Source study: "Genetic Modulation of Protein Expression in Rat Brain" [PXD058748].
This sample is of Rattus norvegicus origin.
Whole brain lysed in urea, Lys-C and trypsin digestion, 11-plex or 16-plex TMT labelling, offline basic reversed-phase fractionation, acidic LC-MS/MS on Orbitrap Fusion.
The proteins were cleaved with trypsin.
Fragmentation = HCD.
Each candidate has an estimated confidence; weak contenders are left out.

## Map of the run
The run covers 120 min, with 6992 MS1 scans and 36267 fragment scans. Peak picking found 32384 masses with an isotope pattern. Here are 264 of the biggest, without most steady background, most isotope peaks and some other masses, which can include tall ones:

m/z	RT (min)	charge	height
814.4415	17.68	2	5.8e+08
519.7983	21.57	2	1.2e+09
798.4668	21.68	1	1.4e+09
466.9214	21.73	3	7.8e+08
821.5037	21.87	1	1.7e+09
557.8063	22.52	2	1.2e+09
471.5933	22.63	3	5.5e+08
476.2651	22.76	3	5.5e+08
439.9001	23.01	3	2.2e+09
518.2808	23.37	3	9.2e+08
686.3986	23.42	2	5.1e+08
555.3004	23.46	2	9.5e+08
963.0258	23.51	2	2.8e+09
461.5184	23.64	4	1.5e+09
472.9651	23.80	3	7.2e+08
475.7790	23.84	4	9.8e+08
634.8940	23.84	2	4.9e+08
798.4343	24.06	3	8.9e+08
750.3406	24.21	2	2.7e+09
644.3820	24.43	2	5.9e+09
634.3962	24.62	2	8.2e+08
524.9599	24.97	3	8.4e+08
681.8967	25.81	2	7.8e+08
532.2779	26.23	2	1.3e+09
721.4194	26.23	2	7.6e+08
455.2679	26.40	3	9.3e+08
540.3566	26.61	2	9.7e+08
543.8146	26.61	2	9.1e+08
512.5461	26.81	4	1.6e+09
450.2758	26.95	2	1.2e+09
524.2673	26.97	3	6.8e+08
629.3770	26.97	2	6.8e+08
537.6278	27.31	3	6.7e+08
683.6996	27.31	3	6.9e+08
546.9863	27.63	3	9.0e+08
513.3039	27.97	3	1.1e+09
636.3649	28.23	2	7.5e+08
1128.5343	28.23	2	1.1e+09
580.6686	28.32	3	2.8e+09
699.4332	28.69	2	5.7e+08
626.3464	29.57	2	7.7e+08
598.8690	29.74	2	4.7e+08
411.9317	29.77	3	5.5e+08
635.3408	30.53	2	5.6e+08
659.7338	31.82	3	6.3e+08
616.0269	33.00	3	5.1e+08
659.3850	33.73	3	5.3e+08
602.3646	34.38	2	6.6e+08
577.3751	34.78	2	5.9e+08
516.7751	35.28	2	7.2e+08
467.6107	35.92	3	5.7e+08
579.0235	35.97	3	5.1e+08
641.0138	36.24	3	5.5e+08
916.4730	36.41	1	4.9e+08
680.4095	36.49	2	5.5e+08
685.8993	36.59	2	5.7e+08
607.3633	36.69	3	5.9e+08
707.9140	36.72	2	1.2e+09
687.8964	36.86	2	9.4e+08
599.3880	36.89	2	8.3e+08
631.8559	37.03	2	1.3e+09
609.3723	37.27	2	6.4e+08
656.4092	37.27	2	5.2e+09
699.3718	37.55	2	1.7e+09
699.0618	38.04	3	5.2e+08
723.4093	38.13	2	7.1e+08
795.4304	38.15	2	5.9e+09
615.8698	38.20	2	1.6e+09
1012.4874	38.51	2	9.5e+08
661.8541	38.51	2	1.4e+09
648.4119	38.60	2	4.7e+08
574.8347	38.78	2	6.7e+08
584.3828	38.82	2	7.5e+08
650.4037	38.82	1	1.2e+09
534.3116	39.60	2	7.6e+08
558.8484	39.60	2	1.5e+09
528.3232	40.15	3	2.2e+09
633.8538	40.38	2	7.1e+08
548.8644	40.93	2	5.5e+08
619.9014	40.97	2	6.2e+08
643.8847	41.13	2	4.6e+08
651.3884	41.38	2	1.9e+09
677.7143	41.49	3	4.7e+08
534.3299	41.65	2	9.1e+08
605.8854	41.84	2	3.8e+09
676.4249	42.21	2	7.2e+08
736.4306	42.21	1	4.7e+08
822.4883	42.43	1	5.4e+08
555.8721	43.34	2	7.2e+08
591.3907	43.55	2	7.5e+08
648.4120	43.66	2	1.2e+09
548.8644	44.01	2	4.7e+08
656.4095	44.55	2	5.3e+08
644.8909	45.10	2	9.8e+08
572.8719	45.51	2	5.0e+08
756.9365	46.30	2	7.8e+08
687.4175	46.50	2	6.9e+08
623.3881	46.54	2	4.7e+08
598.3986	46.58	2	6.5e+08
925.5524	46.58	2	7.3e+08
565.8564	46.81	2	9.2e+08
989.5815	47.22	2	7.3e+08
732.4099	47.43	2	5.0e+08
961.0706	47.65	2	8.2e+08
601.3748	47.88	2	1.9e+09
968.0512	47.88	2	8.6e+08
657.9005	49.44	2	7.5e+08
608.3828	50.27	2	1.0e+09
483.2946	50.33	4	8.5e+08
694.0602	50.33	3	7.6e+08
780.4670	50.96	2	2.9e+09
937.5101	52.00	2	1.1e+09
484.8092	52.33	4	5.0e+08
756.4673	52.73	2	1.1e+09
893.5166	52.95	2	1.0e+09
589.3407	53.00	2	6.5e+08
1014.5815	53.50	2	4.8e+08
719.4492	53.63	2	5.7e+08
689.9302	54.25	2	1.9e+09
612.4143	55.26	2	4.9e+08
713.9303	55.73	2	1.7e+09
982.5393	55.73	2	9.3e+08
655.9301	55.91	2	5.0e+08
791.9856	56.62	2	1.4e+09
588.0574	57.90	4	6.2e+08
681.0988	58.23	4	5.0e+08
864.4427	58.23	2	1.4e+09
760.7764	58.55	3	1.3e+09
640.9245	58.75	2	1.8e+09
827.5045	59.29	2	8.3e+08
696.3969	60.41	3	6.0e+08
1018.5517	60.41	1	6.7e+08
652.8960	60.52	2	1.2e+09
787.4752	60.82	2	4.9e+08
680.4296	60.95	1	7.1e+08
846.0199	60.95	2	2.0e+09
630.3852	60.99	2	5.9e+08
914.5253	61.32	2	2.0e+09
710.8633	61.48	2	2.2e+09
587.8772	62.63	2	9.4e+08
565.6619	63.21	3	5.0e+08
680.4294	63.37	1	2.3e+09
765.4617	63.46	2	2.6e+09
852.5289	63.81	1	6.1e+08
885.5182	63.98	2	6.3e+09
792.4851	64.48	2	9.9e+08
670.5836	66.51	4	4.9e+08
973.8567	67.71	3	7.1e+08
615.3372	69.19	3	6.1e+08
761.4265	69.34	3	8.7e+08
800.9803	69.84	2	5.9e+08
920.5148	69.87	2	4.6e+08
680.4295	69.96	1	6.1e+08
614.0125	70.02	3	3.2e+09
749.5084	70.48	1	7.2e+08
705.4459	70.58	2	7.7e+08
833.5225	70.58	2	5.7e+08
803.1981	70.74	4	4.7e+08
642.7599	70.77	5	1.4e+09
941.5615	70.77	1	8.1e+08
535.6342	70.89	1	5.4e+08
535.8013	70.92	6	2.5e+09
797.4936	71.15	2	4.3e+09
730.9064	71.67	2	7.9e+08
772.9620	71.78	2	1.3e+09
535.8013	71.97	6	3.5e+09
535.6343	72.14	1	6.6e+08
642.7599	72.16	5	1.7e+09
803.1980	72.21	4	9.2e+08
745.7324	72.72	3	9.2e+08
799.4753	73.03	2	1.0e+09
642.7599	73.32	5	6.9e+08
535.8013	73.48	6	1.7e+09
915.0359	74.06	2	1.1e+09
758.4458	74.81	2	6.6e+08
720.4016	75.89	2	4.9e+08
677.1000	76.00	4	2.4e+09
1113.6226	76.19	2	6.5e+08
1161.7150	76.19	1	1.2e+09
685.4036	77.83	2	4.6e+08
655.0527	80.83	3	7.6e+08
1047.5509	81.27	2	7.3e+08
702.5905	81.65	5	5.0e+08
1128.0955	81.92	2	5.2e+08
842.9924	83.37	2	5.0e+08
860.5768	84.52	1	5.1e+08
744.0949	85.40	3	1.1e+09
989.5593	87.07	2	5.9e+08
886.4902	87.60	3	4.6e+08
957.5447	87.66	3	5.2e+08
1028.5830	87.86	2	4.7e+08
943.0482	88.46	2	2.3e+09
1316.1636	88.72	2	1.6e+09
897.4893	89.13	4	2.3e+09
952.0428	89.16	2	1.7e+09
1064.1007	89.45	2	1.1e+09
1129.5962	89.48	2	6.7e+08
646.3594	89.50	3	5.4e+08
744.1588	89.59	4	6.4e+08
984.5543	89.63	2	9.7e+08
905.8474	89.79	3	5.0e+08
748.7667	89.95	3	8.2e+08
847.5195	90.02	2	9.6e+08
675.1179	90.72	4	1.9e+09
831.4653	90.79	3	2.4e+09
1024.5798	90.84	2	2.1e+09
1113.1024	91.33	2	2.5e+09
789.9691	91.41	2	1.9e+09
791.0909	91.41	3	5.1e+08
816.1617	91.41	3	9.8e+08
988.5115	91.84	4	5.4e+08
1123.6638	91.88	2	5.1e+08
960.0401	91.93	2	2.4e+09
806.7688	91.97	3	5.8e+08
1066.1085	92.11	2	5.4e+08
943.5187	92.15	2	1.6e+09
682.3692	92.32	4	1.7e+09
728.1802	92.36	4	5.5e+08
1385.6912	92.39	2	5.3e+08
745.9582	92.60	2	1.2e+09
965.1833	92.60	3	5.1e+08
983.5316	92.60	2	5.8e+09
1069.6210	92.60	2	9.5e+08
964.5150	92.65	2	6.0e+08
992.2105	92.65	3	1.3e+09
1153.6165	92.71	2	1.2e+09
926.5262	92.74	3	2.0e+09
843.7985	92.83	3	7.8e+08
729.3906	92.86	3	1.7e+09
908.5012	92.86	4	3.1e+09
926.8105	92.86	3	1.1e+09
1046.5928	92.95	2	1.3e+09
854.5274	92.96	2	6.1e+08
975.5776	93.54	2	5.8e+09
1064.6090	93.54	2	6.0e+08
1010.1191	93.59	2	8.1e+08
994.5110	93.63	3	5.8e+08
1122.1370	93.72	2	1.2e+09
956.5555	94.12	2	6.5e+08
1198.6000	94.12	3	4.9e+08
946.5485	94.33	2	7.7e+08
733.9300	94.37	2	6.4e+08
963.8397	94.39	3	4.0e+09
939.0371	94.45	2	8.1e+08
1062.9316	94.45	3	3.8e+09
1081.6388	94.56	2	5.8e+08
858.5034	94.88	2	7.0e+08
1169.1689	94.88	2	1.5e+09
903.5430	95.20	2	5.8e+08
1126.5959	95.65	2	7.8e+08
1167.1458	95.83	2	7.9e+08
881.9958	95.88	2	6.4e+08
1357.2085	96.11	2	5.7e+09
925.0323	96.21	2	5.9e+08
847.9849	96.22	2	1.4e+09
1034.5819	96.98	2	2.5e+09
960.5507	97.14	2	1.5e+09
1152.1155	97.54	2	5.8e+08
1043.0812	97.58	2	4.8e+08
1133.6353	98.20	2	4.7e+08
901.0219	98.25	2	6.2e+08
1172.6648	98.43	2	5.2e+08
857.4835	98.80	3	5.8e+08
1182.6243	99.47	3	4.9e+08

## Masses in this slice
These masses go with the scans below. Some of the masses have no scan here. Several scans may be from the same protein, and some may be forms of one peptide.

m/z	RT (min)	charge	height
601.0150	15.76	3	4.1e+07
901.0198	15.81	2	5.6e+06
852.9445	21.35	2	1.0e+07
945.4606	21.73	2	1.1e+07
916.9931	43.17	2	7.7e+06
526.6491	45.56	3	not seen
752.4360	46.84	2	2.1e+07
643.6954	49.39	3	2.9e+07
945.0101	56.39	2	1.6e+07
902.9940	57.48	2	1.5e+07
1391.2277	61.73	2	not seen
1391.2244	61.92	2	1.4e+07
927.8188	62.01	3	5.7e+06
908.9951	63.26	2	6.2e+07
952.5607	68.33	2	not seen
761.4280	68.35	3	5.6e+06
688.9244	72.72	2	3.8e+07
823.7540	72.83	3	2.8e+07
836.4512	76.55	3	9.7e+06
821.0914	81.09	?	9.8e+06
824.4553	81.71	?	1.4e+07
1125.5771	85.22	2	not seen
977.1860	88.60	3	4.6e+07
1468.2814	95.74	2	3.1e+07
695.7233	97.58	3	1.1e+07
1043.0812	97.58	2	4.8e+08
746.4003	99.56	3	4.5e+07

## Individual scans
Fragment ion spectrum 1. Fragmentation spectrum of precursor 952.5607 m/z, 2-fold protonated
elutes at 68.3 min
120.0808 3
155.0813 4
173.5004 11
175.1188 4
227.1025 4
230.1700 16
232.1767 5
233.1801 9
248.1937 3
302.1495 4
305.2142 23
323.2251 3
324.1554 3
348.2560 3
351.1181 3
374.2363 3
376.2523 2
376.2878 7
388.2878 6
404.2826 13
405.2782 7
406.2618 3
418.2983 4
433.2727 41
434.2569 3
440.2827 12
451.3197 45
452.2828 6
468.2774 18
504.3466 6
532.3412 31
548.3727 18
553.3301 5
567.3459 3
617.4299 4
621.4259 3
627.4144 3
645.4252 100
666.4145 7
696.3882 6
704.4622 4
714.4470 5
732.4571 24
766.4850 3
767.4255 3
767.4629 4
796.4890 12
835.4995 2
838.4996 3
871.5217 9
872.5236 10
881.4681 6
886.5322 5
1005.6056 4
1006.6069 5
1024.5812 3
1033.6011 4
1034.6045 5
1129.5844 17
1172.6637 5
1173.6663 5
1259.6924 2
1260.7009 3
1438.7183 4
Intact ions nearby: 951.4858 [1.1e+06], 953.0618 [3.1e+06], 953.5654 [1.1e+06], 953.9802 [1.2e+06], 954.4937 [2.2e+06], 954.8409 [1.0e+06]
Assigned peaks: y1 451.3197, y2 548.3727, y5 871.5217, y8 1172.6637, b1 433.2727, b2 532.3412, b3 645.4252, b4 732.4571, b6 886.5322, b7 1033.6011, b9 1259.6924, b3-H2O 627.4144, b4-H2O 714.4470, a1 405.2782, a2 504.3466, a3 617.4299, a4 704.4622, a7 1005.6056, internal PG 155.0813, internal PE 227.1025, internal PGF 302.1495, internal PEP 324.1554, immonium F 120.0808, tag ion 305.2142, y5 iso1 872.5236, a7 iso1 1006.6069, b7 iso1 1034.6045, y8 iso1 1173.6663, b9 iso1 1260.7009
Proposed peptide: [+304.2071]-QVLSPGFPEPPK[+304.2071] [very strong]

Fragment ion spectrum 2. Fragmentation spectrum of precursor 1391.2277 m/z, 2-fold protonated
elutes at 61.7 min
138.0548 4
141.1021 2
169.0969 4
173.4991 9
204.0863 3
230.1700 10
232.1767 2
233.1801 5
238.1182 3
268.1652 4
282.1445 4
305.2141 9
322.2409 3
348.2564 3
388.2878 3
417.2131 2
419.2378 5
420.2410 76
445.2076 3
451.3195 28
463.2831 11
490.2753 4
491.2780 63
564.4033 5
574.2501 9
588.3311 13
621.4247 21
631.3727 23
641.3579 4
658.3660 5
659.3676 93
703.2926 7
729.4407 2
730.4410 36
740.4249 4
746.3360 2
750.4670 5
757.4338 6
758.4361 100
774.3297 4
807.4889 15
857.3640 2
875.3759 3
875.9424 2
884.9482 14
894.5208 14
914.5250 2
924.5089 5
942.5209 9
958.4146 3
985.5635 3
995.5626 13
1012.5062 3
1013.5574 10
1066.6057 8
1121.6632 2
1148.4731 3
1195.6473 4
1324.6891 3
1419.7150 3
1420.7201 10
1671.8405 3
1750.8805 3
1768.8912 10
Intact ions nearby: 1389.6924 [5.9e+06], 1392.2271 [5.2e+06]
Assigned peaks: y1 451.3195, y2 564.4033, y3 621.4247, y4 750.4670, y5 807.4889, y6 894.5208, y7 995.5626, y8 1066.6057, y9 1195.6473, y10 1324.6891, y13 1671.8405, y14 1768.8912, y14++ 884.9482, y17++ 1012.5062, b1 420.2410, b2 491.2780, b3 588.3311, b4 659.3676, b5 758.4361, b7 942.5209, b8 1013.5574, y14-H2O 1750.8805, y14-H2O++ 875.9424, b4-H2O 641.3579, b5-H2O 740.4249, b7-H2O 924.5089, a2 463.2831, a4 631.3727, a5 730.4410, a7 914.5250, a8 985.5635, internal AP-CO 141.1021, internal AP 169.0969, internal PAV 268.1652, internal PPS 282.1445, internal PPSY 445.2076, internal PPSYE 574.2501, internal PPSYEE 703.2926, tag ion 305.2141
Proposed peptide: [+304.2071]-DAPAVPSAPPSYEEATSGEGLK[+304.2071] [very strong]

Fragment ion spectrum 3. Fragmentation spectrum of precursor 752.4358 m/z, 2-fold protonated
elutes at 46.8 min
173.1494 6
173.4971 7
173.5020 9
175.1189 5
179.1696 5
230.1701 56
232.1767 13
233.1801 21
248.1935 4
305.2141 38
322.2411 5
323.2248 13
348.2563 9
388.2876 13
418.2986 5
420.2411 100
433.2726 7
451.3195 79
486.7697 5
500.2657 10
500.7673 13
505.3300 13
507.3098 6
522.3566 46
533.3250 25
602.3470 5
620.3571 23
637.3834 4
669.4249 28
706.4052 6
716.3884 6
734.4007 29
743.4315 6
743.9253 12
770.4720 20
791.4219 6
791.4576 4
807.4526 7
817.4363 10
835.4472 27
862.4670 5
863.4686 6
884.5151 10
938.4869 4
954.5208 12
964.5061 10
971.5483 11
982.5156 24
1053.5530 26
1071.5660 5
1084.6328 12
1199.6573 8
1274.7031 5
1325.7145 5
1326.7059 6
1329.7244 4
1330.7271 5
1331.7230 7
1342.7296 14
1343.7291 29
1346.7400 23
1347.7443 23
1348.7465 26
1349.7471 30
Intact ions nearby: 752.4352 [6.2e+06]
Assigned peaks: y1 451.3195, y2 522.3566, y3 669.4249, y4 770.4720, y5 884.5151, y6 971.5483, y7 1084.6328, b1 420.2411, b2 533.3250, b3 620.3571, b4 734.4007, b5 835.4472, b6 982.5156, b7 1053.5530, y6-NH3 954.5208, b3-H2O 602.3470, b4-H2O 716.3884, b5-H2O 817.4363, b6-H2O 964.5061, a2 505.3300, a4 706.4052, a5 807.4526, precursor-H2O++ 743.4315, precursor-NH3++ 743.9253, tag ion 305.2141
Proposed peptide: [+304.2071]-DLSNTFAK[+304.2071] [very strong]

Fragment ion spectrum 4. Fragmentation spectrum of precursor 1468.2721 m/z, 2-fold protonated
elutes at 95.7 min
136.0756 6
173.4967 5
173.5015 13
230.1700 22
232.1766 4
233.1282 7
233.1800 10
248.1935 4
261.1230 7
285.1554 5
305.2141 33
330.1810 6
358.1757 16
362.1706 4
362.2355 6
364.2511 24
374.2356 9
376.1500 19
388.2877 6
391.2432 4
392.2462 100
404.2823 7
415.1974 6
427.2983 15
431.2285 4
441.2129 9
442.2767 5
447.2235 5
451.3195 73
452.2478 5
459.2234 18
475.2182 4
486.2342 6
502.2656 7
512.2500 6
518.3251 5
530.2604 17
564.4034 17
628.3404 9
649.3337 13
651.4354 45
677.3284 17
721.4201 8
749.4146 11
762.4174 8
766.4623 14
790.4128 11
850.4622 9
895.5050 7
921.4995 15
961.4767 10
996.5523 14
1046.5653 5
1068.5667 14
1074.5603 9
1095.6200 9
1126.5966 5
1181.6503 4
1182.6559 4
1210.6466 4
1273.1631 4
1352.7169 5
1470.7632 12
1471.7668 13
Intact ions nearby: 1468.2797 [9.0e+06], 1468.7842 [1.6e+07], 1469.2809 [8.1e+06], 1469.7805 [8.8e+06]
Assigned peaks: y1 451.3195, y2 564.4034, y3 651.4354, y4 766.4623, y5 895.5050, y6 996.5523, y7 1095.6200, y8 1210.6466, y10 1470.7632, b1 392.2462, b4 749.4146, b5 850.4622, b6 921.4995, b7 1068.5667, b8 1181.6503, b10 1352.7169, a1 364.2511, a4 721.4201, internal PY-CO 233.1282, internal PY 261.1230, internal LGN 285.1554, internal PPY 358.1757, internal PYT 362.1706, internal PYD 376.1500, internal PPYT 459.2234, internal PYDV 475.2182, internal PPYTA 530.2604, internal PPYTAF 677.3284, immonium Y 136.0756, tag ion 305.2141, b8 iso1 1182.6559, y10 iso1 1471.7668
Proposed peptide: [+304.2071]-SPPYTAFLGNLPYDVTEDSIK[+304.2071] [strong]

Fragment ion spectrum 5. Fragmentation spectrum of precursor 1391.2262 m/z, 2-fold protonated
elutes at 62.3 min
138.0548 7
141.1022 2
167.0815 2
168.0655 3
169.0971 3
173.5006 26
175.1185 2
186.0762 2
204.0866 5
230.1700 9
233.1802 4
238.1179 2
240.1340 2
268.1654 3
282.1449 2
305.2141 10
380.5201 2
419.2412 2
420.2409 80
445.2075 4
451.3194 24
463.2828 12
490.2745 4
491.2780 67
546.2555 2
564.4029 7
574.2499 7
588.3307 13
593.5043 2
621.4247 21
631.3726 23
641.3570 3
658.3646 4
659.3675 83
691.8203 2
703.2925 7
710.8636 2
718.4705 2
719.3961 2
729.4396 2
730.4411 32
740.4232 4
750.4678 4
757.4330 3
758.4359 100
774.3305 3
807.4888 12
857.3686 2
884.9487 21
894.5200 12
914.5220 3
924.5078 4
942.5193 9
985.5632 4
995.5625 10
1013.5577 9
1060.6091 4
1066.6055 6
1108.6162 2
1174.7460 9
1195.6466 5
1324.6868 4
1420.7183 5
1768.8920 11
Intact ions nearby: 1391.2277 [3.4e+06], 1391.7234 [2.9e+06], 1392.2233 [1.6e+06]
Same precursor as scan 2. Recurring here: that scan's y5, y6, y7, y8, y9, y10, y14 and y14++.
Assigned peaks: y1 451.3194, y2 564.4029, y3 621.4247, y4 750.4678, y5 807.4888, y6 894.5200, y7 995.5625, y8 1066.6055, y9 1195.6466, y10 1324.6868, y14 1768.8920, y14++ 884.9487, b1 420.2409, b2 491.2780, b3 588.3307, b4 659.3675, b5 758.4359, b7 942.5193, b8 1013.5577, b4-H2O 641.3570, b5-H2O 740.4232, b7-H2O 924.5078, a2 463.2828, a4 631.3726, a5 730.4411, a7 914.5220, a8 985.5632, internal AP-CO 141.1022, internal AP 169.0971, internal APA 240.1340, internal PAV 268.1654, internal PPS 282.1449, internal PPSY 445.2075, internal PPSYE 574.2499, internal PPSYEE 703.2925, tag ion 305.2141
Proposed peptide: [+304.2071]-DAPAVPSAPPSYEEATSGEGLK[+304.2071] [very strong]

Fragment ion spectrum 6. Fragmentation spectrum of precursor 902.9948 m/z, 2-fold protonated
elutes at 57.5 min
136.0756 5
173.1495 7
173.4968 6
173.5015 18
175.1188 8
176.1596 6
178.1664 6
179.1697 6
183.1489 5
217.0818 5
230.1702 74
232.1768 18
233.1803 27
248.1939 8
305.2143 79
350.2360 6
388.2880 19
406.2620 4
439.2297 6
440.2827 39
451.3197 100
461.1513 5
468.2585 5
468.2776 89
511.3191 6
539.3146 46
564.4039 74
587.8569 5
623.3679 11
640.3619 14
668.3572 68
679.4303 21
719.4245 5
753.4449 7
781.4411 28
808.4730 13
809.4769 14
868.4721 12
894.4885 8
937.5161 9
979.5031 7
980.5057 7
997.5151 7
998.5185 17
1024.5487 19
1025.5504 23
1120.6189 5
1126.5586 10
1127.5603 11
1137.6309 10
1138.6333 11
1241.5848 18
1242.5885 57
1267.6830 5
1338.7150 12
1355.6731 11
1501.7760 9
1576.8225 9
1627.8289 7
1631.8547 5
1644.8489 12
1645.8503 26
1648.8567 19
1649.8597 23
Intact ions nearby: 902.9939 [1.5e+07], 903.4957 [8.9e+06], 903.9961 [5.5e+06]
Assigned peaks: y1 451.3197, y2 564.4039, y3 679.4303, y4 808.4730, y5 937.5161, y6 1024.5487, y7 1137.6309, b1 468.2776, b2 539.3146, b3 668.3572, b4 781.4411, b5 868.4721, b6 997.5151, b7 1126.5586, b8 1241.5848, b6-H2O 979.5031, a1 440.2827, a2 511.3191, a3 640.3619, a4 753.4449, precursor-NH3++ 894.4885, internal SE 217.0818, internal SEED 461.1513, immonium Y 136.0756, tag ion 305.2143, b6-H2O iso1 980.5057, y6 iso1 1025.5504, b7 iso1 1127.5603, y7 iso1 1138.6333
Proposed peptide: [+304.2071]-YAELSEEDLK[+304.2071] [very strong]

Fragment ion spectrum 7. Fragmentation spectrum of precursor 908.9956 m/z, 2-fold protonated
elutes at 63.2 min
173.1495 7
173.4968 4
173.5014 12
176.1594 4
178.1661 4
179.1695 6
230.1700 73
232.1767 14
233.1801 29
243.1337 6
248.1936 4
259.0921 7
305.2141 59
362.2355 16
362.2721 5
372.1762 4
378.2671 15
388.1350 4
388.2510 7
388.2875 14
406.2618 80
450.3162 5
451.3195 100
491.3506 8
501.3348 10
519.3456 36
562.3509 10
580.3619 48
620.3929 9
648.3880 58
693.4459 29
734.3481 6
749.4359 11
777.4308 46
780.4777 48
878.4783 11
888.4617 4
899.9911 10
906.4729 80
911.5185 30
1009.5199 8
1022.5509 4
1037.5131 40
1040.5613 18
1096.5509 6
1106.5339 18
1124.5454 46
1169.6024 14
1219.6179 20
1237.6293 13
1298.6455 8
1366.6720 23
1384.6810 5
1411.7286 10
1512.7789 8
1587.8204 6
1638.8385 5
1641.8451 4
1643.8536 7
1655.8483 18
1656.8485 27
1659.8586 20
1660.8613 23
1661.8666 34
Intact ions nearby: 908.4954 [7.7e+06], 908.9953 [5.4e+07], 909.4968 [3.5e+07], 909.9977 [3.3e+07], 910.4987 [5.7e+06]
Assigned peaks: y1 451.3195, y2 580.3619, y3 693.4459, y4 780.4777, y5 911.5185, y6 1040.5613, y7 1169.6024, y8 1298.6455, y9 1411.7286, b1 406.2618, b2 519.3456, b3 648.3880, b4 777.4308, b5 906.4729, b6 1037.5131, b7 1124.5454, b8 1237.6293, b9 1366.6720, y2-H2O 562.3509, y6-H2O 1022.5509, b2-H2O 501.3348, b5-H2O 888.4617, b7-H2O 1106.5339, b8-H2O 1219.6179, a1 378.2671, a2 491.3506, a3 620.3929, a4 749.4359, a5 878.4783, a6 1009.5199, a7 1096.5509, precursor-H2O++ 899.9911, internal LE 243.1337, internal EE 259.0921, internal LEE 372.1762, internal EEE 388.1350, tag ion 305.2141
Proposed peptide: [+304.2071]-TLEEEMSLEK[+304.2071] [very strong]

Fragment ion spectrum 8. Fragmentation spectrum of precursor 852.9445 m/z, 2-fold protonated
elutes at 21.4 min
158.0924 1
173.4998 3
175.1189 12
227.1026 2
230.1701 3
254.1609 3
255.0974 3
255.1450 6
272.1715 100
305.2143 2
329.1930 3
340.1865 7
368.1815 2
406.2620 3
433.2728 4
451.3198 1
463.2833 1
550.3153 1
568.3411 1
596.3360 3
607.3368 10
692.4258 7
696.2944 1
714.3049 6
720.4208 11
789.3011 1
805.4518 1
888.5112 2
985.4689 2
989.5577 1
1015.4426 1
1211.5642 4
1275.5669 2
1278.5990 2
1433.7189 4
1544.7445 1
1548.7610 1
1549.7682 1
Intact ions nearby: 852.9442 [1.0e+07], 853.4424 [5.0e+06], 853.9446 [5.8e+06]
Assigned peaks: y1 175.1189, y2 272.1715, y11 985.4689, b1 406.2620, b2 463.2833, b3 550.3153, b4 607.3368, b5 720.4208, b7 888.5112, b8 989.5577, b14 1433.7189, y1-NH3 158.0924, y2-H2O 254.1609, y2-NH3 255.1450, a5 692.4258, tag ion 305.2143
Proposed peptide: [+304.2071]-TGSGIPATGGGTGDPR [very strong]

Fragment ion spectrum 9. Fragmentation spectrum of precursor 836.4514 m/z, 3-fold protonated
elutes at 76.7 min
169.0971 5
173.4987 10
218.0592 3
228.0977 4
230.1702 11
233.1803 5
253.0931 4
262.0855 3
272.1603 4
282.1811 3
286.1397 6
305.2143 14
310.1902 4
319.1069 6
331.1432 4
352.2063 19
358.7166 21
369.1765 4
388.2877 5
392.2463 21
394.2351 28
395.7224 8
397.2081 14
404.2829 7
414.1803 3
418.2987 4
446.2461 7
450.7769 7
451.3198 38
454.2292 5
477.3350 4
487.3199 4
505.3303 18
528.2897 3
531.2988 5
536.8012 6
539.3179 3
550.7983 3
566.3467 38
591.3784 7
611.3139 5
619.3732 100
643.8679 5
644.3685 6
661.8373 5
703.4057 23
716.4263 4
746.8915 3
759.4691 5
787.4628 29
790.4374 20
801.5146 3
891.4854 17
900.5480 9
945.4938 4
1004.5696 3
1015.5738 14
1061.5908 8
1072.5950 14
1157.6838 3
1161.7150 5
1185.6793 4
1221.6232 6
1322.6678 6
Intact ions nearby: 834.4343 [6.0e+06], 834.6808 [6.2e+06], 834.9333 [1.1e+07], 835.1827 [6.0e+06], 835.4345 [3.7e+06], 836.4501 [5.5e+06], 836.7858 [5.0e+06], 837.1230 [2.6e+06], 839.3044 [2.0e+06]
Assigned peaks: y1 451.3198, y2 566.3467, y3 703.4057, y3++ 352.2063, y4 790.4374, y4++ 395.7224, y5 891.4854, y5++ 446.2461, y6 1004.5696, y7 1061.5908, y7++ 531.2988, y8 1221.6232, y8++ 611.3139, y9 1322.6678, y9++ 661.8373, y11++ 746.8915, b1 392.2463, b2 505.3303, b3 619.3732, b4 716.4263, b5 787.4628, b6 900.5480, b7 1015.5738, b8 1072.5950, b9 1185.6793, b2-H2O 487.3199, a2 477.3350, a3 591.3784, a5 759.4691, a9 1157.6838, internal PA 169.0971, internal C[+57.0215]G 218.0592, internal HD 253.0931, internal TC[+57.0215] 262.0855, internal GLT 272.1603, internal PAL 282.1811, internal LDG 286.1397, internal TC[+57.0215]G 319.1069, internal C[+57.0215]GL 331.1432, internal PALD 397.2081, internal PALDG 454.2292, tag ion 305.2143
Proposed peptide: [+304.2071]-SLNPALDGLTC[+57.0215]GLTSHDK[+304.2071] [very strong]

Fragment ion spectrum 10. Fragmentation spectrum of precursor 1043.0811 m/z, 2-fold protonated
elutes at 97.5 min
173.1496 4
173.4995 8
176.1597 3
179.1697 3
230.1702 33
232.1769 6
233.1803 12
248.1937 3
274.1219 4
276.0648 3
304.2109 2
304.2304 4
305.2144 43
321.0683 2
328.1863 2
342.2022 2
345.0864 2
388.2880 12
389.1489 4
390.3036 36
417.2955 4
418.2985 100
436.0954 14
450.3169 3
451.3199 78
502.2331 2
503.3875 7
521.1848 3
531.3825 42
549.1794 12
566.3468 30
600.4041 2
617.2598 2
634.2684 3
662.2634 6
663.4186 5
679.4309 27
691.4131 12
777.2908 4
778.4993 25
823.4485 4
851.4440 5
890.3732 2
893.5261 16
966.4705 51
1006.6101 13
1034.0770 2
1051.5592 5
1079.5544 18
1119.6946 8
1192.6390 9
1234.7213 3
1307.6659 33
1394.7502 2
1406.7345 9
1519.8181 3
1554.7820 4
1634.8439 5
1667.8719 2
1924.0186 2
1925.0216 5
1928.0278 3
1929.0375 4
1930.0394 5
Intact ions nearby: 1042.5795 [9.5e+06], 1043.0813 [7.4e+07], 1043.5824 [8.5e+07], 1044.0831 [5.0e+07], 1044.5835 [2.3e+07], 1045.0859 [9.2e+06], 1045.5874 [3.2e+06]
Assigned peaks: y1 451.3199, y2 566.3468, y3 679.4309, y4 778.4993, y5 893.5261, y6 1006.6101, y7 1119.6946, y8 1234.7213, y9 1394.7502, y10 1554.7820, y11 1667.8719, b1 418.2985, b2 531.3825, b3 691.4131, b4 851.4440, b5 966.4705, b6 1079.5544, b7 1192.6390, b8 1307.6659, b9 1406.7345, b10 1519.8181, b11 1634.8439, a1 390.3036, a2 503.3875, a3 663.4186, a4 823.4485, a6 1051.5592, precursor-H2O++ 1034.0770, internal IC[+57.0215] 274.1219, internal C[+57.0215]D 276.0648, internal C[+57.0215]C[+57.0215] 321.0683, internal LDV 328.1863, internal DIL 342.2022, internal C[+57.0215]DI 389.1489, internal C[+57.0215]C[+57.0215]D 436.0954, internal C[+57.0215]DIL 502.2331, internal IC[+57.0215]C[+57.0215]D 549.1794, tag ion 305.2144
Proposed peptide: [+304.2071]-LIC[+57.0215]C[+57.0215]DILDVLDK[+304.2071] [very strong]

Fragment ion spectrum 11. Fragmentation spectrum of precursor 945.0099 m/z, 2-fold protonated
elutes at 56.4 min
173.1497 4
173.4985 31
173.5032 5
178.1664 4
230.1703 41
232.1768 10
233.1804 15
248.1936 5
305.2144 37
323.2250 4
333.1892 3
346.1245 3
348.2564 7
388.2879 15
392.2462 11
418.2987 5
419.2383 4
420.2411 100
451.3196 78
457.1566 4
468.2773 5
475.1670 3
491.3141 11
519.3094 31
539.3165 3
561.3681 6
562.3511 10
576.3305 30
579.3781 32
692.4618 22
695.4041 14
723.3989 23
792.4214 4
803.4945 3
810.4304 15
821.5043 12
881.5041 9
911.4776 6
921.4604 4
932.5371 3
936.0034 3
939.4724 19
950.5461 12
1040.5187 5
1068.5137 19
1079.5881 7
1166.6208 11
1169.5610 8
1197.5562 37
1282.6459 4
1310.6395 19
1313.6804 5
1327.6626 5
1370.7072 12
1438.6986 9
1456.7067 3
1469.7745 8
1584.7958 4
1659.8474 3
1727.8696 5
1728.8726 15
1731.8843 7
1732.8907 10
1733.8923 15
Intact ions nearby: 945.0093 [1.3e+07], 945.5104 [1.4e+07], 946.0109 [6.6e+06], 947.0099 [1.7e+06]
Assigned peaks: y1 451.3196, y2 579.3781, y3 692.4618, y4 821.5043, y5 950.5461, y6 1079.5881, y7 1166.6208, y8 1313.6804, y9 1370.7072, y10 1469.7745, b1 420.2411, b2 519.3094, b3 576.3305, b4 723.3989, b5 810.4304, b6 939.4724, b7 1068.5137, b8 1197.5562, b9 1310.6395, b10 1438.6986, y2-H2O 561.3681, y2-NH3 562.3511, y4-H2O 803.4945, y5-H2O 932.5371, b5-H2O 792.4214, b6-H2O 921.4604, a1 392.2462, a2 491.3141, a4 695.4041, a6 911.4776, a7 1040.5187, a8 1169.5610, a9 1282.6459, precursor-H2O++ 936.0034, internal SEE 346.1245, internal SEEE 475.1670, tag ion 305.2144
Proposed peptide: [+304.2071]-DVGFSEEELQK[+304.2071] [very strong]

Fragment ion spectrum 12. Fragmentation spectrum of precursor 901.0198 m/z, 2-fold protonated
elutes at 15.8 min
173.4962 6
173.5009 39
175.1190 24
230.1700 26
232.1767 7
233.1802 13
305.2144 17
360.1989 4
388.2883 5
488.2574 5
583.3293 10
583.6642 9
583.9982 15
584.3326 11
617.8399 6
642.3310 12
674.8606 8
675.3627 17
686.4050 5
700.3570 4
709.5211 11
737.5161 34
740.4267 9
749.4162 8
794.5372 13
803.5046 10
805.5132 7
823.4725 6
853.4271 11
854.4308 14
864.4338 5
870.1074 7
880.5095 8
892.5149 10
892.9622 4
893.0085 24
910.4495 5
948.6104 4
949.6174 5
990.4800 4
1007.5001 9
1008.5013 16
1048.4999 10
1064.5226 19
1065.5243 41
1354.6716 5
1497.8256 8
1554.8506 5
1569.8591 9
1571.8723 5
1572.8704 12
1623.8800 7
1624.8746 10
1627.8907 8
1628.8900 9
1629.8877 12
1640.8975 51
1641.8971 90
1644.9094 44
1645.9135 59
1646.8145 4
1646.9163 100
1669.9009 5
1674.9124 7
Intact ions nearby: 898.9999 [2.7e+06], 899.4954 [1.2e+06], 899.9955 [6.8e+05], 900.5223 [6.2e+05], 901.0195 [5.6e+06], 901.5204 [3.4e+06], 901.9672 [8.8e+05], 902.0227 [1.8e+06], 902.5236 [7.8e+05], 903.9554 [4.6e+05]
Assigned peaks: y1 175.1190, y4 360.1989, y6 488.2574, y8 642.3310, y11 853.4271, y12 910.4495, y13 1007.5001, y14 1064.5226, b1 737.5161, b2 794.5372, b4 948.6104, y13-NH3 990.4800, a1 709.5211, tag ion 305.2144, b4 iso1 949.6174
Proposed peptide: [+304.2071]-K[+304.2071]GPGPGGPGGAGGAR [very strong]

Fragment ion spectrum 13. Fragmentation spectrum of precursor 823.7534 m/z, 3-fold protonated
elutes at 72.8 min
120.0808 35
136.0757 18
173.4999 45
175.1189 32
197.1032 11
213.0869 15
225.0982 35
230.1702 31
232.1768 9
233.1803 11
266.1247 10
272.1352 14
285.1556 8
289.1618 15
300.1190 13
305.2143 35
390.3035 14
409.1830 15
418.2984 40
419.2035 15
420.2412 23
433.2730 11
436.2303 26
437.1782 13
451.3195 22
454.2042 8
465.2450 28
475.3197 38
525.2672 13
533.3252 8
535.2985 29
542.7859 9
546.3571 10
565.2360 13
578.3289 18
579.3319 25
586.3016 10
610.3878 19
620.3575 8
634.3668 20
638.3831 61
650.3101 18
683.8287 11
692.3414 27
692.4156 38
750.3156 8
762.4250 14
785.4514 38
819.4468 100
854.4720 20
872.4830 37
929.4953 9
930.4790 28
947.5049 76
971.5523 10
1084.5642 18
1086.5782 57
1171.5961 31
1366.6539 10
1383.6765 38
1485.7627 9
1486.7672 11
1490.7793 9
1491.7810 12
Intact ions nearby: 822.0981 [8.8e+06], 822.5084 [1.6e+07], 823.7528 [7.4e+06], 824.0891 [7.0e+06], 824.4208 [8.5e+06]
Assigned peaks: y1 175.1189, y2 289.1618, y3 436.2303, y4 535.2985, y5 634.3668, y6 762.4250, y7 819.4468, y8 947.5049, y9 1084.5642, y9++ 542.7859, y10 1171.5961, y10++ 586.3016, y12 1383.6765, y12++ 692.3414, b1 418.2984, b2 475.3197, b3 638.3831, b4 785.4514, b5 872.4830, b6 971.5523, b7 1086.5782, y2-NH3 272.1352, y3-NH3 419.2035, y8-NH3 930.4790, y12-NH3 1366.6539, y12-NH3++ 683.8287, b5-H2O 854.4720, a1 390.3035, a3 610.3878, internal SH-CO 197.1032, internal DP 213.0869, internal SH 225.0982, internal HQ 266.1247, internal GQV 285.1556, internal PDS 300.1190, internal PDSH 437.1782, internal PDSHQ 565.2360, immonium F 120.0808, immonium Y 136.0757, tag ion 305.2143
Proposed peptide: [+304.2071]-LGYFSVDPDSHQGQVVFNR [very strong]

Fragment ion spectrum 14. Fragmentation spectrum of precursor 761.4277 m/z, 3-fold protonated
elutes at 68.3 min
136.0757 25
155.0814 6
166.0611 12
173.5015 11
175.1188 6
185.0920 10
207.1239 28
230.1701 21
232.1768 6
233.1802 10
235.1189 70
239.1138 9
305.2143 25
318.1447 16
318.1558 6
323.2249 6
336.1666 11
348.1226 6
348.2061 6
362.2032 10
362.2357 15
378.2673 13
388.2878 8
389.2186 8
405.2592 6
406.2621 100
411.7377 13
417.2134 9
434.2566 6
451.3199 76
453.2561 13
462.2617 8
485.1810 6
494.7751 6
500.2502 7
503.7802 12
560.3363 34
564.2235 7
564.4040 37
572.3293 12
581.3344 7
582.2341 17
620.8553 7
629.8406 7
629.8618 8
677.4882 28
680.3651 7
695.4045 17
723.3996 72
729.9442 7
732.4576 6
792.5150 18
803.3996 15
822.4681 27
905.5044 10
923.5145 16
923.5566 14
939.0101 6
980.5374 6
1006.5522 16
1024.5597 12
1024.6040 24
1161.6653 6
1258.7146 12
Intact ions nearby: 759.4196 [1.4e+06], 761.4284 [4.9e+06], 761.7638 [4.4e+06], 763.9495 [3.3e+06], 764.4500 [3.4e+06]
Assigned peaks: y1 451.3199, y2 564.4040, y3 677.4882, y4 792.5150, y5 923.5566, y6 1024.6040, y7 1161.6653, y7++ 581.3344, y8 1258.7146, y8++ 629.8618, y14++ 939.0101, b1 406.2621, b3 560.3363, b4 723.3996, b5 822.4681, b6 923.5145, b7 1024.5597, b9++ 629.8406, b10++ 680.3651, b12++ 803.3996, y7-H2O++ 572.3293, y8-H2O++ 620.8553, b6-H2O 905.5044, b7-H2O 1006.5522, a1 378.2673, a4 695.4045, internal PG 155.0814, internal PH-CO 207.1239, internal PH 235.1189, internal HT 239.1138, internal PGY 318.1447, internal TPH-H2O 318.1558, internal TPH 336.1666, internal TMD 348.1226, internal PGYV 417.2134, internal HTMD 485.1810, internal PHTMD 582.2341, immonium Y 136.0757, tag ion 305.2143
Proposed peptide: [+304.2071]-TPGYVTTPHTMDLLK[+304.2071] [very strong]

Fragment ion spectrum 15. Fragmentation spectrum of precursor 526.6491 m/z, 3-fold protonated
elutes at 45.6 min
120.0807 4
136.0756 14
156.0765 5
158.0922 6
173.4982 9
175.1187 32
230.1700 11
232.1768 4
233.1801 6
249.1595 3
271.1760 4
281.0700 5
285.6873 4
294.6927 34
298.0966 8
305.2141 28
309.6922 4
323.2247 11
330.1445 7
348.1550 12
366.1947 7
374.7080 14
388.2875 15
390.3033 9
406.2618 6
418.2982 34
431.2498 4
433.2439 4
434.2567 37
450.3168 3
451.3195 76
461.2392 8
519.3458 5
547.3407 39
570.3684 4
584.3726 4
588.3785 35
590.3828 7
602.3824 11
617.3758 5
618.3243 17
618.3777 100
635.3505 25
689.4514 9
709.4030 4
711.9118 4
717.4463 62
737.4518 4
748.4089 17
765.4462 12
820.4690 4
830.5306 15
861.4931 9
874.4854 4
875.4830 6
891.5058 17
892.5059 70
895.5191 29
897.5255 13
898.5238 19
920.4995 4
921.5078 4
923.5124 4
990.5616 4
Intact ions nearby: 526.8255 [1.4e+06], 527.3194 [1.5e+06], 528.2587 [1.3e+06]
Assigned peaks: y1 451.3195, y2 588.3785, y2++ 294.6927, y3 748.4089, y3++ 374.7080, y4 861.4931, y4++ 431.2498, b1 434.2567, b2 547.3407, b3 618.3777, b4 717.4463, b5 830.5306, b6 990.5616, y2-H2O 570.3684, y3-NH3++ 366.1947, a1 406.2618, a2 519.3458, a3 590.3828, a4 689.4514, internal C[+57.0215]H 298.0966, tag ion 305.2141
Proposed peptide: [+304.2071]-EIAVLC[+57.0215]HK[+304.2071] [very strong]

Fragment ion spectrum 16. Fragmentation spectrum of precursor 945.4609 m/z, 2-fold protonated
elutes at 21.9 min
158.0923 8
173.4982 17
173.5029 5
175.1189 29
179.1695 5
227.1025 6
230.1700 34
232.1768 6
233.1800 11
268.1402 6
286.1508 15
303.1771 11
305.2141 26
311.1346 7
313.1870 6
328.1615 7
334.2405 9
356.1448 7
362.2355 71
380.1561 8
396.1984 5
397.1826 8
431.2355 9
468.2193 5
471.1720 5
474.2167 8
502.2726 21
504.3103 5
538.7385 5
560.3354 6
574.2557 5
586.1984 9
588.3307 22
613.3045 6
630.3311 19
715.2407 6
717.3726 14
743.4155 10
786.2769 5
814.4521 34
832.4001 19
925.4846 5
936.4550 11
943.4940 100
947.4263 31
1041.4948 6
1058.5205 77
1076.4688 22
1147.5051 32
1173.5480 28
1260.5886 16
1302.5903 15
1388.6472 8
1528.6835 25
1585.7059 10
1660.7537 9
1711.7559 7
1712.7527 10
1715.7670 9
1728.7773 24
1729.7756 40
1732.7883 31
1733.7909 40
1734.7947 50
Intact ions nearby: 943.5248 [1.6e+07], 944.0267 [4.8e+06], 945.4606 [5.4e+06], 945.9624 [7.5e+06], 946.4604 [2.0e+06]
Assigned peaks: y1 175.1189, y2 303.1771, y3 431.2355, y4 502.2726, y5 630.3311, y6 743.4155, y7 814.4521, y8 943.4940, y9 1058.5205, y10 1173.5480, y11 1302.5903, y13 1528.6835, b1 362.2355, b3 588.3307, b4 717.3726, b5 832.4001, b6 947.4263, b7 1076.4688, b8 1147.5051, b9 1260.5886, b10 1388.6472, y1-NH3 158.0923, y2-NH3 286.1508, y5-NH3 613.3045, y8-H2O 925.4846, y9-NH3 1041.4948, a1 334.2405, a3 560.3354, precursor-H2O++ 936.4550, internal PE 227.1025, internal AIQ 313.1870, internal QAQ 328.1615, internal PEE 356.1448, internal PEED 471.1720, internal PEEDD 586.1984, internal PEEDDE 715.2407, tag ion 305.2141
Proposed peptide: [+304.2071]-GPEEDDEAIQAQQR [very strong]

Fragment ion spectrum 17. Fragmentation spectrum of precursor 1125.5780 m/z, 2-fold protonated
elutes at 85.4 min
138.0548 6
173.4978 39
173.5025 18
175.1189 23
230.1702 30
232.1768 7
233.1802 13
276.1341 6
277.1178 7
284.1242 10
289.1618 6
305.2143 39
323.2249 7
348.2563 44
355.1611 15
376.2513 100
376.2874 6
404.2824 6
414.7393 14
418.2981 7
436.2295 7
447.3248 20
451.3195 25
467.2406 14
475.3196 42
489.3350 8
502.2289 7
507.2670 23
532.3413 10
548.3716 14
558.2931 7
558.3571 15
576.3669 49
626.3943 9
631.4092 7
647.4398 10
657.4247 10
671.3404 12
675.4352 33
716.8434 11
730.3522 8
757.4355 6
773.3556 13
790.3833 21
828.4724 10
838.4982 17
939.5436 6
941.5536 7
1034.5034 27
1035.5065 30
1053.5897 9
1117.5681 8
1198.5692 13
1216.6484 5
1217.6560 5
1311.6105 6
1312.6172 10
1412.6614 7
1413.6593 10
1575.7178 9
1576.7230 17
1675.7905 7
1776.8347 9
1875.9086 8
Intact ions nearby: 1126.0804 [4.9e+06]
Assigned peaks: y1 175.1189, y2 289.1618, y3 436.2295, y4 507.2670, y7 790.3833, y9 1034.5034, y11 1311.6105, y12 1412.6614, y13 1575.7178, b1 376.2513, b2 475.3196, b3 576.3669, b4 675.4352, b5 838.4982, b6 939.5436, b7 1053.5897, b8 1216.6484, y7-NH3 773.3556, b3-H2O 558.3571, b4-H2O 657.4247, a1 348.2563, a2 447.3248, a3 548.3716, a4 647.4398, internal PGE 284.1242, internal PGEA 355.1611, internal PGEAF 502.2289, tag ion 305.2143, y9 iso1 1035.5065, b8 iso1 1217.6560, y12 iso1 1413.6593
Proposed peptide: [+304.2071]-AVTVYTNYPFPGEAFNR [very strong]

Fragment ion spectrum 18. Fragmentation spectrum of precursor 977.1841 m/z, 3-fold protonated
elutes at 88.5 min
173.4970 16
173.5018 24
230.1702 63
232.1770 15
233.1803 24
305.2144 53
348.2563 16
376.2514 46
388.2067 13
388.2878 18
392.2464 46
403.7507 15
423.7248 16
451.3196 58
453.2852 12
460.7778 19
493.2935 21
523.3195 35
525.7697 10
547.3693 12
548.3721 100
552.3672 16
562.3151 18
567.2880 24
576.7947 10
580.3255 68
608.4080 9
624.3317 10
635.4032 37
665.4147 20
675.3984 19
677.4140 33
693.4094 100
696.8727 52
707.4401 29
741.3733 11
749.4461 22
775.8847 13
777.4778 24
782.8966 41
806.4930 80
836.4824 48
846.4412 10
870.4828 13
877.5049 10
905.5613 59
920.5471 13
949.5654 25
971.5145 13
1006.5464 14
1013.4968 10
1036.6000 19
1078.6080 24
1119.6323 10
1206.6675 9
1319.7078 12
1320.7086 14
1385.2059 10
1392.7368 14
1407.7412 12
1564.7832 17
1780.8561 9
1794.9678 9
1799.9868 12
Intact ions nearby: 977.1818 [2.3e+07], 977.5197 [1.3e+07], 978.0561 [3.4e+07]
Assigned peaks: y1 451.3196, y3 677.4140, y5 920.5471, y5++ 460.7778, y10 1392.7368, y10++ 696.8727, y12 1564.7832, y12++ 782.8966, y14 1780.8561, b1 392.2464, b2 493.2935, b3 580.3255, b4 693.4094, b5 806.4930, b6 905.5613, b7 1036.6000, b3-H2O 562.3151, b4-H2O 675.3984, a4 665.4147, precursor-NH3+++ 971.5145, tag ion 305.2144
Proposed peptide: [+304.2071]-STSILVMLTDGDANTGESRPEK[+304.2071] [very strong]
Likely co-fragmented peptide: [+304.2071]-AFLAELEQNSPK[+304.2071], charge 2, m/z 978.05; its peaks: b2 523.3195, y2 548.3721, y3 635.4032, b4 707.4401, y4 749.4461, b5 836.4824, y5 877.5049, b6 949.5654, y6 1006.5464, b7 1078.6080, y7 1119.6323, b8 1206.6675, y9 1319.7078, b9 1320.7086, b10 1407.7412

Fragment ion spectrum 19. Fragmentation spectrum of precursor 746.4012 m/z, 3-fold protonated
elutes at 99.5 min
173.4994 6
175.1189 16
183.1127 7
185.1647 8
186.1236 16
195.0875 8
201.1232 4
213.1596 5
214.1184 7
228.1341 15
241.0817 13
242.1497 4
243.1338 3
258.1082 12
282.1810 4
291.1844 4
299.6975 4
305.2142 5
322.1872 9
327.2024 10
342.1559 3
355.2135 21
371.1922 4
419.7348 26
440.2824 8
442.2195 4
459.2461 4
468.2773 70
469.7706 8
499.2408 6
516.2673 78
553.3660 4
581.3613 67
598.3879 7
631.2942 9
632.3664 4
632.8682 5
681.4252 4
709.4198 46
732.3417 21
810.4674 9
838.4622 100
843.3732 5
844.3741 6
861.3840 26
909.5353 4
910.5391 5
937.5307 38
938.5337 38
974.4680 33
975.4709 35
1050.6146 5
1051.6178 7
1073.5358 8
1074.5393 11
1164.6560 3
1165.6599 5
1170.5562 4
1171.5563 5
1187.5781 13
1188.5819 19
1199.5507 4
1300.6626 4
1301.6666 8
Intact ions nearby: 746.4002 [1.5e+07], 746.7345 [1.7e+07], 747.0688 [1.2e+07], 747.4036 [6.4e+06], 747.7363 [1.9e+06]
Assigned peaks: y1 175.1189, y2 322.1872, y3 459.2461, y4 516.2673, y5 631.2942, y6 732.3417, y7 861.3840, y8 974.4680, y9 1073.5358, y10 1187.5781, y11 1300.6626, b1 468.2773, b2 581.3613, b3 709.4198, b4 838.4622, b5 937.5307, b6 1050.6146, b7 1164.6560, y3-NH3 442.2195, y4-NH3 499.2408, y7-H2O 843.3732, y10-NH3 1170.5562, a1 440.2824, a2 553.3660, a3 681.4252, a4 810.4674, a5 909.5353, internal VI-CO 185.1647, internal NV-CO 186.1236, internal GH 195.0875, internal VI 213.1596, internal NV 214.1184, internal IN 228.1341, internal LQ 242.1497, internal LE 243.1338, internal QE 258.1082, internal VIN 327.2024, internal GHF 342.1559, internal LQE 371.1922, tag ion 305.2142, a5 iso1 910.5391, b5 iso1 938.5337, y8 iso1 975.4709, b7 iso1 1165.6599, y10-NH3 iso1 1171.5563, y10 iso1 1188.5819
Proposed peptide: [+304.2071]-YLQEVINVLETDGHFR [very strong]

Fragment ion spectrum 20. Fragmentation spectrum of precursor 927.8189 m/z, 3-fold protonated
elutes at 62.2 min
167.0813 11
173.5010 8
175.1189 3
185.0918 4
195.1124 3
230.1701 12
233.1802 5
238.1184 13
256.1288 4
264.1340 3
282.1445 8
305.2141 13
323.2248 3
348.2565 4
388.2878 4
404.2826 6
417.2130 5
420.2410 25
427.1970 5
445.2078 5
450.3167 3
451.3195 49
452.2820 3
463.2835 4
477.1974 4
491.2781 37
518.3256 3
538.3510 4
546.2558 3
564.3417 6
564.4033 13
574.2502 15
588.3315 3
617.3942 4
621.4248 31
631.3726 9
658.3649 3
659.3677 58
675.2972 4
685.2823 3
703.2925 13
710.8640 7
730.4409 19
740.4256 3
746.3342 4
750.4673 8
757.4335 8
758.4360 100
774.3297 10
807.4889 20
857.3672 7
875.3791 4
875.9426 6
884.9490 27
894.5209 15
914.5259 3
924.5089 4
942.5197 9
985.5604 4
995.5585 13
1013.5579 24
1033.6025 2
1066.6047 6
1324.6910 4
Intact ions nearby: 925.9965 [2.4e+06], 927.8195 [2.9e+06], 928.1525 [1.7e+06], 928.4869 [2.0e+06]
The same neutral mass as scan 5, at another charge and at about the same time. Shared peaks include that scan's y2, y3, y4, y5, y6, y8, y10 and y14++.
Assigned peaks: y1 451.3195, y2 564.4033, y3 621.4248, y4 750.4673, y5 807.4889, y6 894.5209, y8 1066.6047, y10 1324.6910, y14++ 884.9490, b1 420.2410, b2 491.2781, b3 588.3315, b4 659.3677, b5 758.4360, b7 942.5197, b8 1013.5579, y14-H2O++ 875.9426, b5-H2O 740.4256, b7-H2O 924.5089, a2 463.2835, a4 631.3726, a5 730.4409, a7 914.5259, a8 985.5604, internal PS-H2O 167.0813, internal PS 185.0918, internal PP 195.1124, internal PSA-H2O 238.1184, internal PSA 256.1288, internal PPS-H2O 264.1340, internal PPS 282.1445, internal PPSY 445.2078, internal PSYE 477.1974, internal PPSYE 574.2502, internal PPSYEE 703.2925, tag ion 305.2141
Proposed peptide: [+304.2071]-DAPAVPSAPPSYEEATSGEGLK[+304.2071] [very strong]

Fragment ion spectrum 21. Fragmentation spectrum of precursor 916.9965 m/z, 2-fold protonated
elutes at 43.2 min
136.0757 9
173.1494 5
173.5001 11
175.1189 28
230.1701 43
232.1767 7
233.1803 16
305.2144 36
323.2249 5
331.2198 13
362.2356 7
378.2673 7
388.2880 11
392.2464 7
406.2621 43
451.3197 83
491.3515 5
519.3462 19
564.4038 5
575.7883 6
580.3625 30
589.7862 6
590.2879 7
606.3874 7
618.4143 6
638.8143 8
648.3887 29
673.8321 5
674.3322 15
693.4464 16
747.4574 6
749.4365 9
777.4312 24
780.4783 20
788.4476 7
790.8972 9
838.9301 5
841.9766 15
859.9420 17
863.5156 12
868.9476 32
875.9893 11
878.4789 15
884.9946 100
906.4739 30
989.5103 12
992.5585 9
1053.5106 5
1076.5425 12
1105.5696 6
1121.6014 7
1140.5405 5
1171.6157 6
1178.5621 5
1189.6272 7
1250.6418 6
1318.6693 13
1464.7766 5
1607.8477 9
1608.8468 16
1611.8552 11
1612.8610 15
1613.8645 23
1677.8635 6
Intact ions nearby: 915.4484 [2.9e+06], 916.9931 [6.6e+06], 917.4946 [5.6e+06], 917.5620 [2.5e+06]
Compared with scan 7, the neutral mass is about 16.00 Da heavier. Recurring here: scan 7's b2, b3, b4, b5, y1, y2, y3 and y4. Moved by the same mass: that scan's b6 to 1053.5106, b7 to 1140.5405.
Assigned peaks: y1 451.3197, y2 580.3625, y3 693.4464, y4 780.4783, b1 406.2621, b2 519.3462, b3 648.3887, b4 777.4312, b5 906.4739, b6 1053.5106, b7 1140.5405, y5-CH4SO 863.5156, y6-CH4SO 992.5585, y7-CH4SO 1121.6014, y8-CH4SO 1250.6418, b6-CH4SO 989.5103, b7-CH4SO 1076.5425, b8-CH4SO 1189.6272, b9-CH4SO 1318.6693, a1 378.2673, a2 491.3515, a4 749.4365, a5 878.4789, precursor-CH4SO++ 884.9946, tag ion 305.2144
Proposed peptide: [+304.2071]-TLEEEM[+15.9949]SLEK[+304.2071] [very strong]

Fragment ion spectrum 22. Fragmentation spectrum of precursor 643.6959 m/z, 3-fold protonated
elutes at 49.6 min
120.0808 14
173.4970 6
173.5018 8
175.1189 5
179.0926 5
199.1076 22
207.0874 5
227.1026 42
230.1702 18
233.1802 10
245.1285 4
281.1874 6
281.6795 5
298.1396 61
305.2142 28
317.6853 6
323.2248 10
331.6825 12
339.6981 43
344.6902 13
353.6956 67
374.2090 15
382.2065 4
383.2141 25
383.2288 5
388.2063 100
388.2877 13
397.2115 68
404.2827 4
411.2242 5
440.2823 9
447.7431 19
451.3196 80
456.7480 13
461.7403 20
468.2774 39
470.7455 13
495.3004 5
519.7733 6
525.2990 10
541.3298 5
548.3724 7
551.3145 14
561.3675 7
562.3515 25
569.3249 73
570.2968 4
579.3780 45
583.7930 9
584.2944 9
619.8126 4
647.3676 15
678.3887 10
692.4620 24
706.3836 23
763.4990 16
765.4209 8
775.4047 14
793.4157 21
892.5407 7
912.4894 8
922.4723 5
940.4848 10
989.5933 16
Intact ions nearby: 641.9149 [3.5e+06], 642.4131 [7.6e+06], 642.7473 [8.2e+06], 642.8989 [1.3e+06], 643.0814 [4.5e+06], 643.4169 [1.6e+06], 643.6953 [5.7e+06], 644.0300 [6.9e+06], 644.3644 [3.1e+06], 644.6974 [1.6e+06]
Assigned peaks: y1 451.3196, y2 579.3780, y3 692.4620, y4 763.4990, y5 892.5407, y6 989.5933, y6++ 495.3004, b1 468.2774, b2 569.3249, b3 706.3836, b3++ 353.6956, b4 793.4157, b4++ 397.2115, b5 940.4848, b5++ 470.7455, b7++ 583.7930, y2-H2O 561.3675, y2-NH3 562.3515, y2-NH3++ 281.6795, b2-H2O 551.3145, b3-H2O++ 344.6902, b4-H2O 775.4047, b4-H2O++ 388.2063, b5-H2O 922.4723, b5-H2O++ 461.7403, a1 440.2823, a2 541.3298, a3 678.3887, a4 765.4209, a5 912.4894, internal PE-CO 199.1076, internal PE 227.1026, internal FP 245.1285, internal PEA 298.1396, internal PEAL 411.2242, immonium F 120.0808, tag ion 305.2142, b7++ iso1 584.2944
Proposed peptide: [+304.2071]-YTHSFPEALQK[+304.2071] [very strong]

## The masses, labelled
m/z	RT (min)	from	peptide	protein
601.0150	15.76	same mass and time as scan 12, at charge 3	[+304.2071]-K[+304.2071]GPGPGGPGGAGGAR	Nrgn
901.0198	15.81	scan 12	[+304.2071]-K[+304.2071]GPGPGGPGGAGGAR	Nrgn
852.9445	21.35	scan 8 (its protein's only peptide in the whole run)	[+304.2071]-TGSGIPATGGGTGDPR	Akap17a (rests on one peptide)
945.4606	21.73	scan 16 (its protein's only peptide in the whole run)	[+304.2071]-GPEEDDEAIQAQQR	Ecsit (rests on one peptide)
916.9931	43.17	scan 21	[+304.2071]-TLEEEM[+15.9949]SLEK[+304.2071]	Synj1
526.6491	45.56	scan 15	[+304.2071]-EIAVLC[+57.0215]HK[+304.2071]	Amph
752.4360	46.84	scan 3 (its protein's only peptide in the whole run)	[+304.2071]-DLSNTFAK[+304.2071]	Stx5 (rests on one peptide)
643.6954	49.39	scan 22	[+304.2071]-YTHSFPEALQK[+304.2071]	Nadk2
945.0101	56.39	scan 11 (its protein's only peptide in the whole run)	[+304.2071]-DVGFSEEELQK[+304.2071]	Rilpl1 (rests on one peptide)
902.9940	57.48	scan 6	[+304.2071]-YAELSEEDLK[+304.2071]	Nadk2
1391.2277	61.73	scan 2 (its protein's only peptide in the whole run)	[+304.2071]-DAPAVPSAPPSYEEATSGEGLK[+304.2071]	Faim2 (rests on one peptide)
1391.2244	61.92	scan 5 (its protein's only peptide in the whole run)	[+304.2071]-DAPAVPSAPPSYEEATSGEGLK[+304.2071]	Faim2 (rests on one peptide)
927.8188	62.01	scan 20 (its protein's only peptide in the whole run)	[+304.2071]-DAPAVPSAPPSYEEATSGEGLK[+304.2071]	Faim2 (rests on one peptide)
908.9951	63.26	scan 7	[+304.2071]-TLEEEMSLEK[+304.2071]	Synj1
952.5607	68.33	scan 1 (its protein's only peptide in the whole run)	[+304.2071]-QVLSPGFPEPPK[+304.2071]	Ptprn (rests on one peptide)
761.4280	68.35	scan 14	[+304.2071]-TPGYVTTPHTMDLLK[+304.2071]	Qars1
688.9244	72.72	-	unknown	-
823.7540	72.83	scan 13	[+304.2071]-LGYFSVDPDSHQGQVVFNR	Qars1
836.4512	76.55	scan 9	[+304.2071]-SLNPALDGLTC[+57.0215]GLTSHDK[+304.2071]	Wdr47
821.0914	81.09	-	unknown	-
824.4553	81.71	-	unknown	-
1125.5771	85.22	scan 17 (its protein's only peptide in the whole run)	[+304.2071]-AVTVYTNYPFPGEAFNR	Agl (rests on one peptide)
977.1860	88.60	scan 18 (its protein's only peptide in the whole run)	[+304.2071]-STSILVMLTDGDANTGESRPEK[+304.2071]	Itih3 (rests on one peptide)
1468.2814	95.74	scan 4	[+304.2071]-SPPYTAFLGNLPYDVTEDSIK[+304.2071]	Eif4b
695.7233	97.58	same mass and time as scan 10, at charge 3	[+304.2071]-LIC[+57.0215]C[+57.0215]DILDVLDK[+304.2071]	Ywhae
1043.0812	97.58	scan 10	[+304.2071]-LIC[+57.0215]C[+57.0215]DILDVLDK[+304.2071]	Ywhae
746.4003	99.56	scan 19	[+304.2071]-YLQEVINVLETDGHFR	Nucb1

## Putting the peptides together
- Scans 6 and 22: 2 peptides of NAD kinase 2, mitochondrial (Nadk2, Q1HCL7). These scans cover residues 72-81 and 181-191 of its 425 residues.
- Scans 13 and 14: 2 peptides of Glutamine--tRNA ligase (Qars1, Q66H61). These scans cover residues 240-254 and 746-764 of its 775 residues.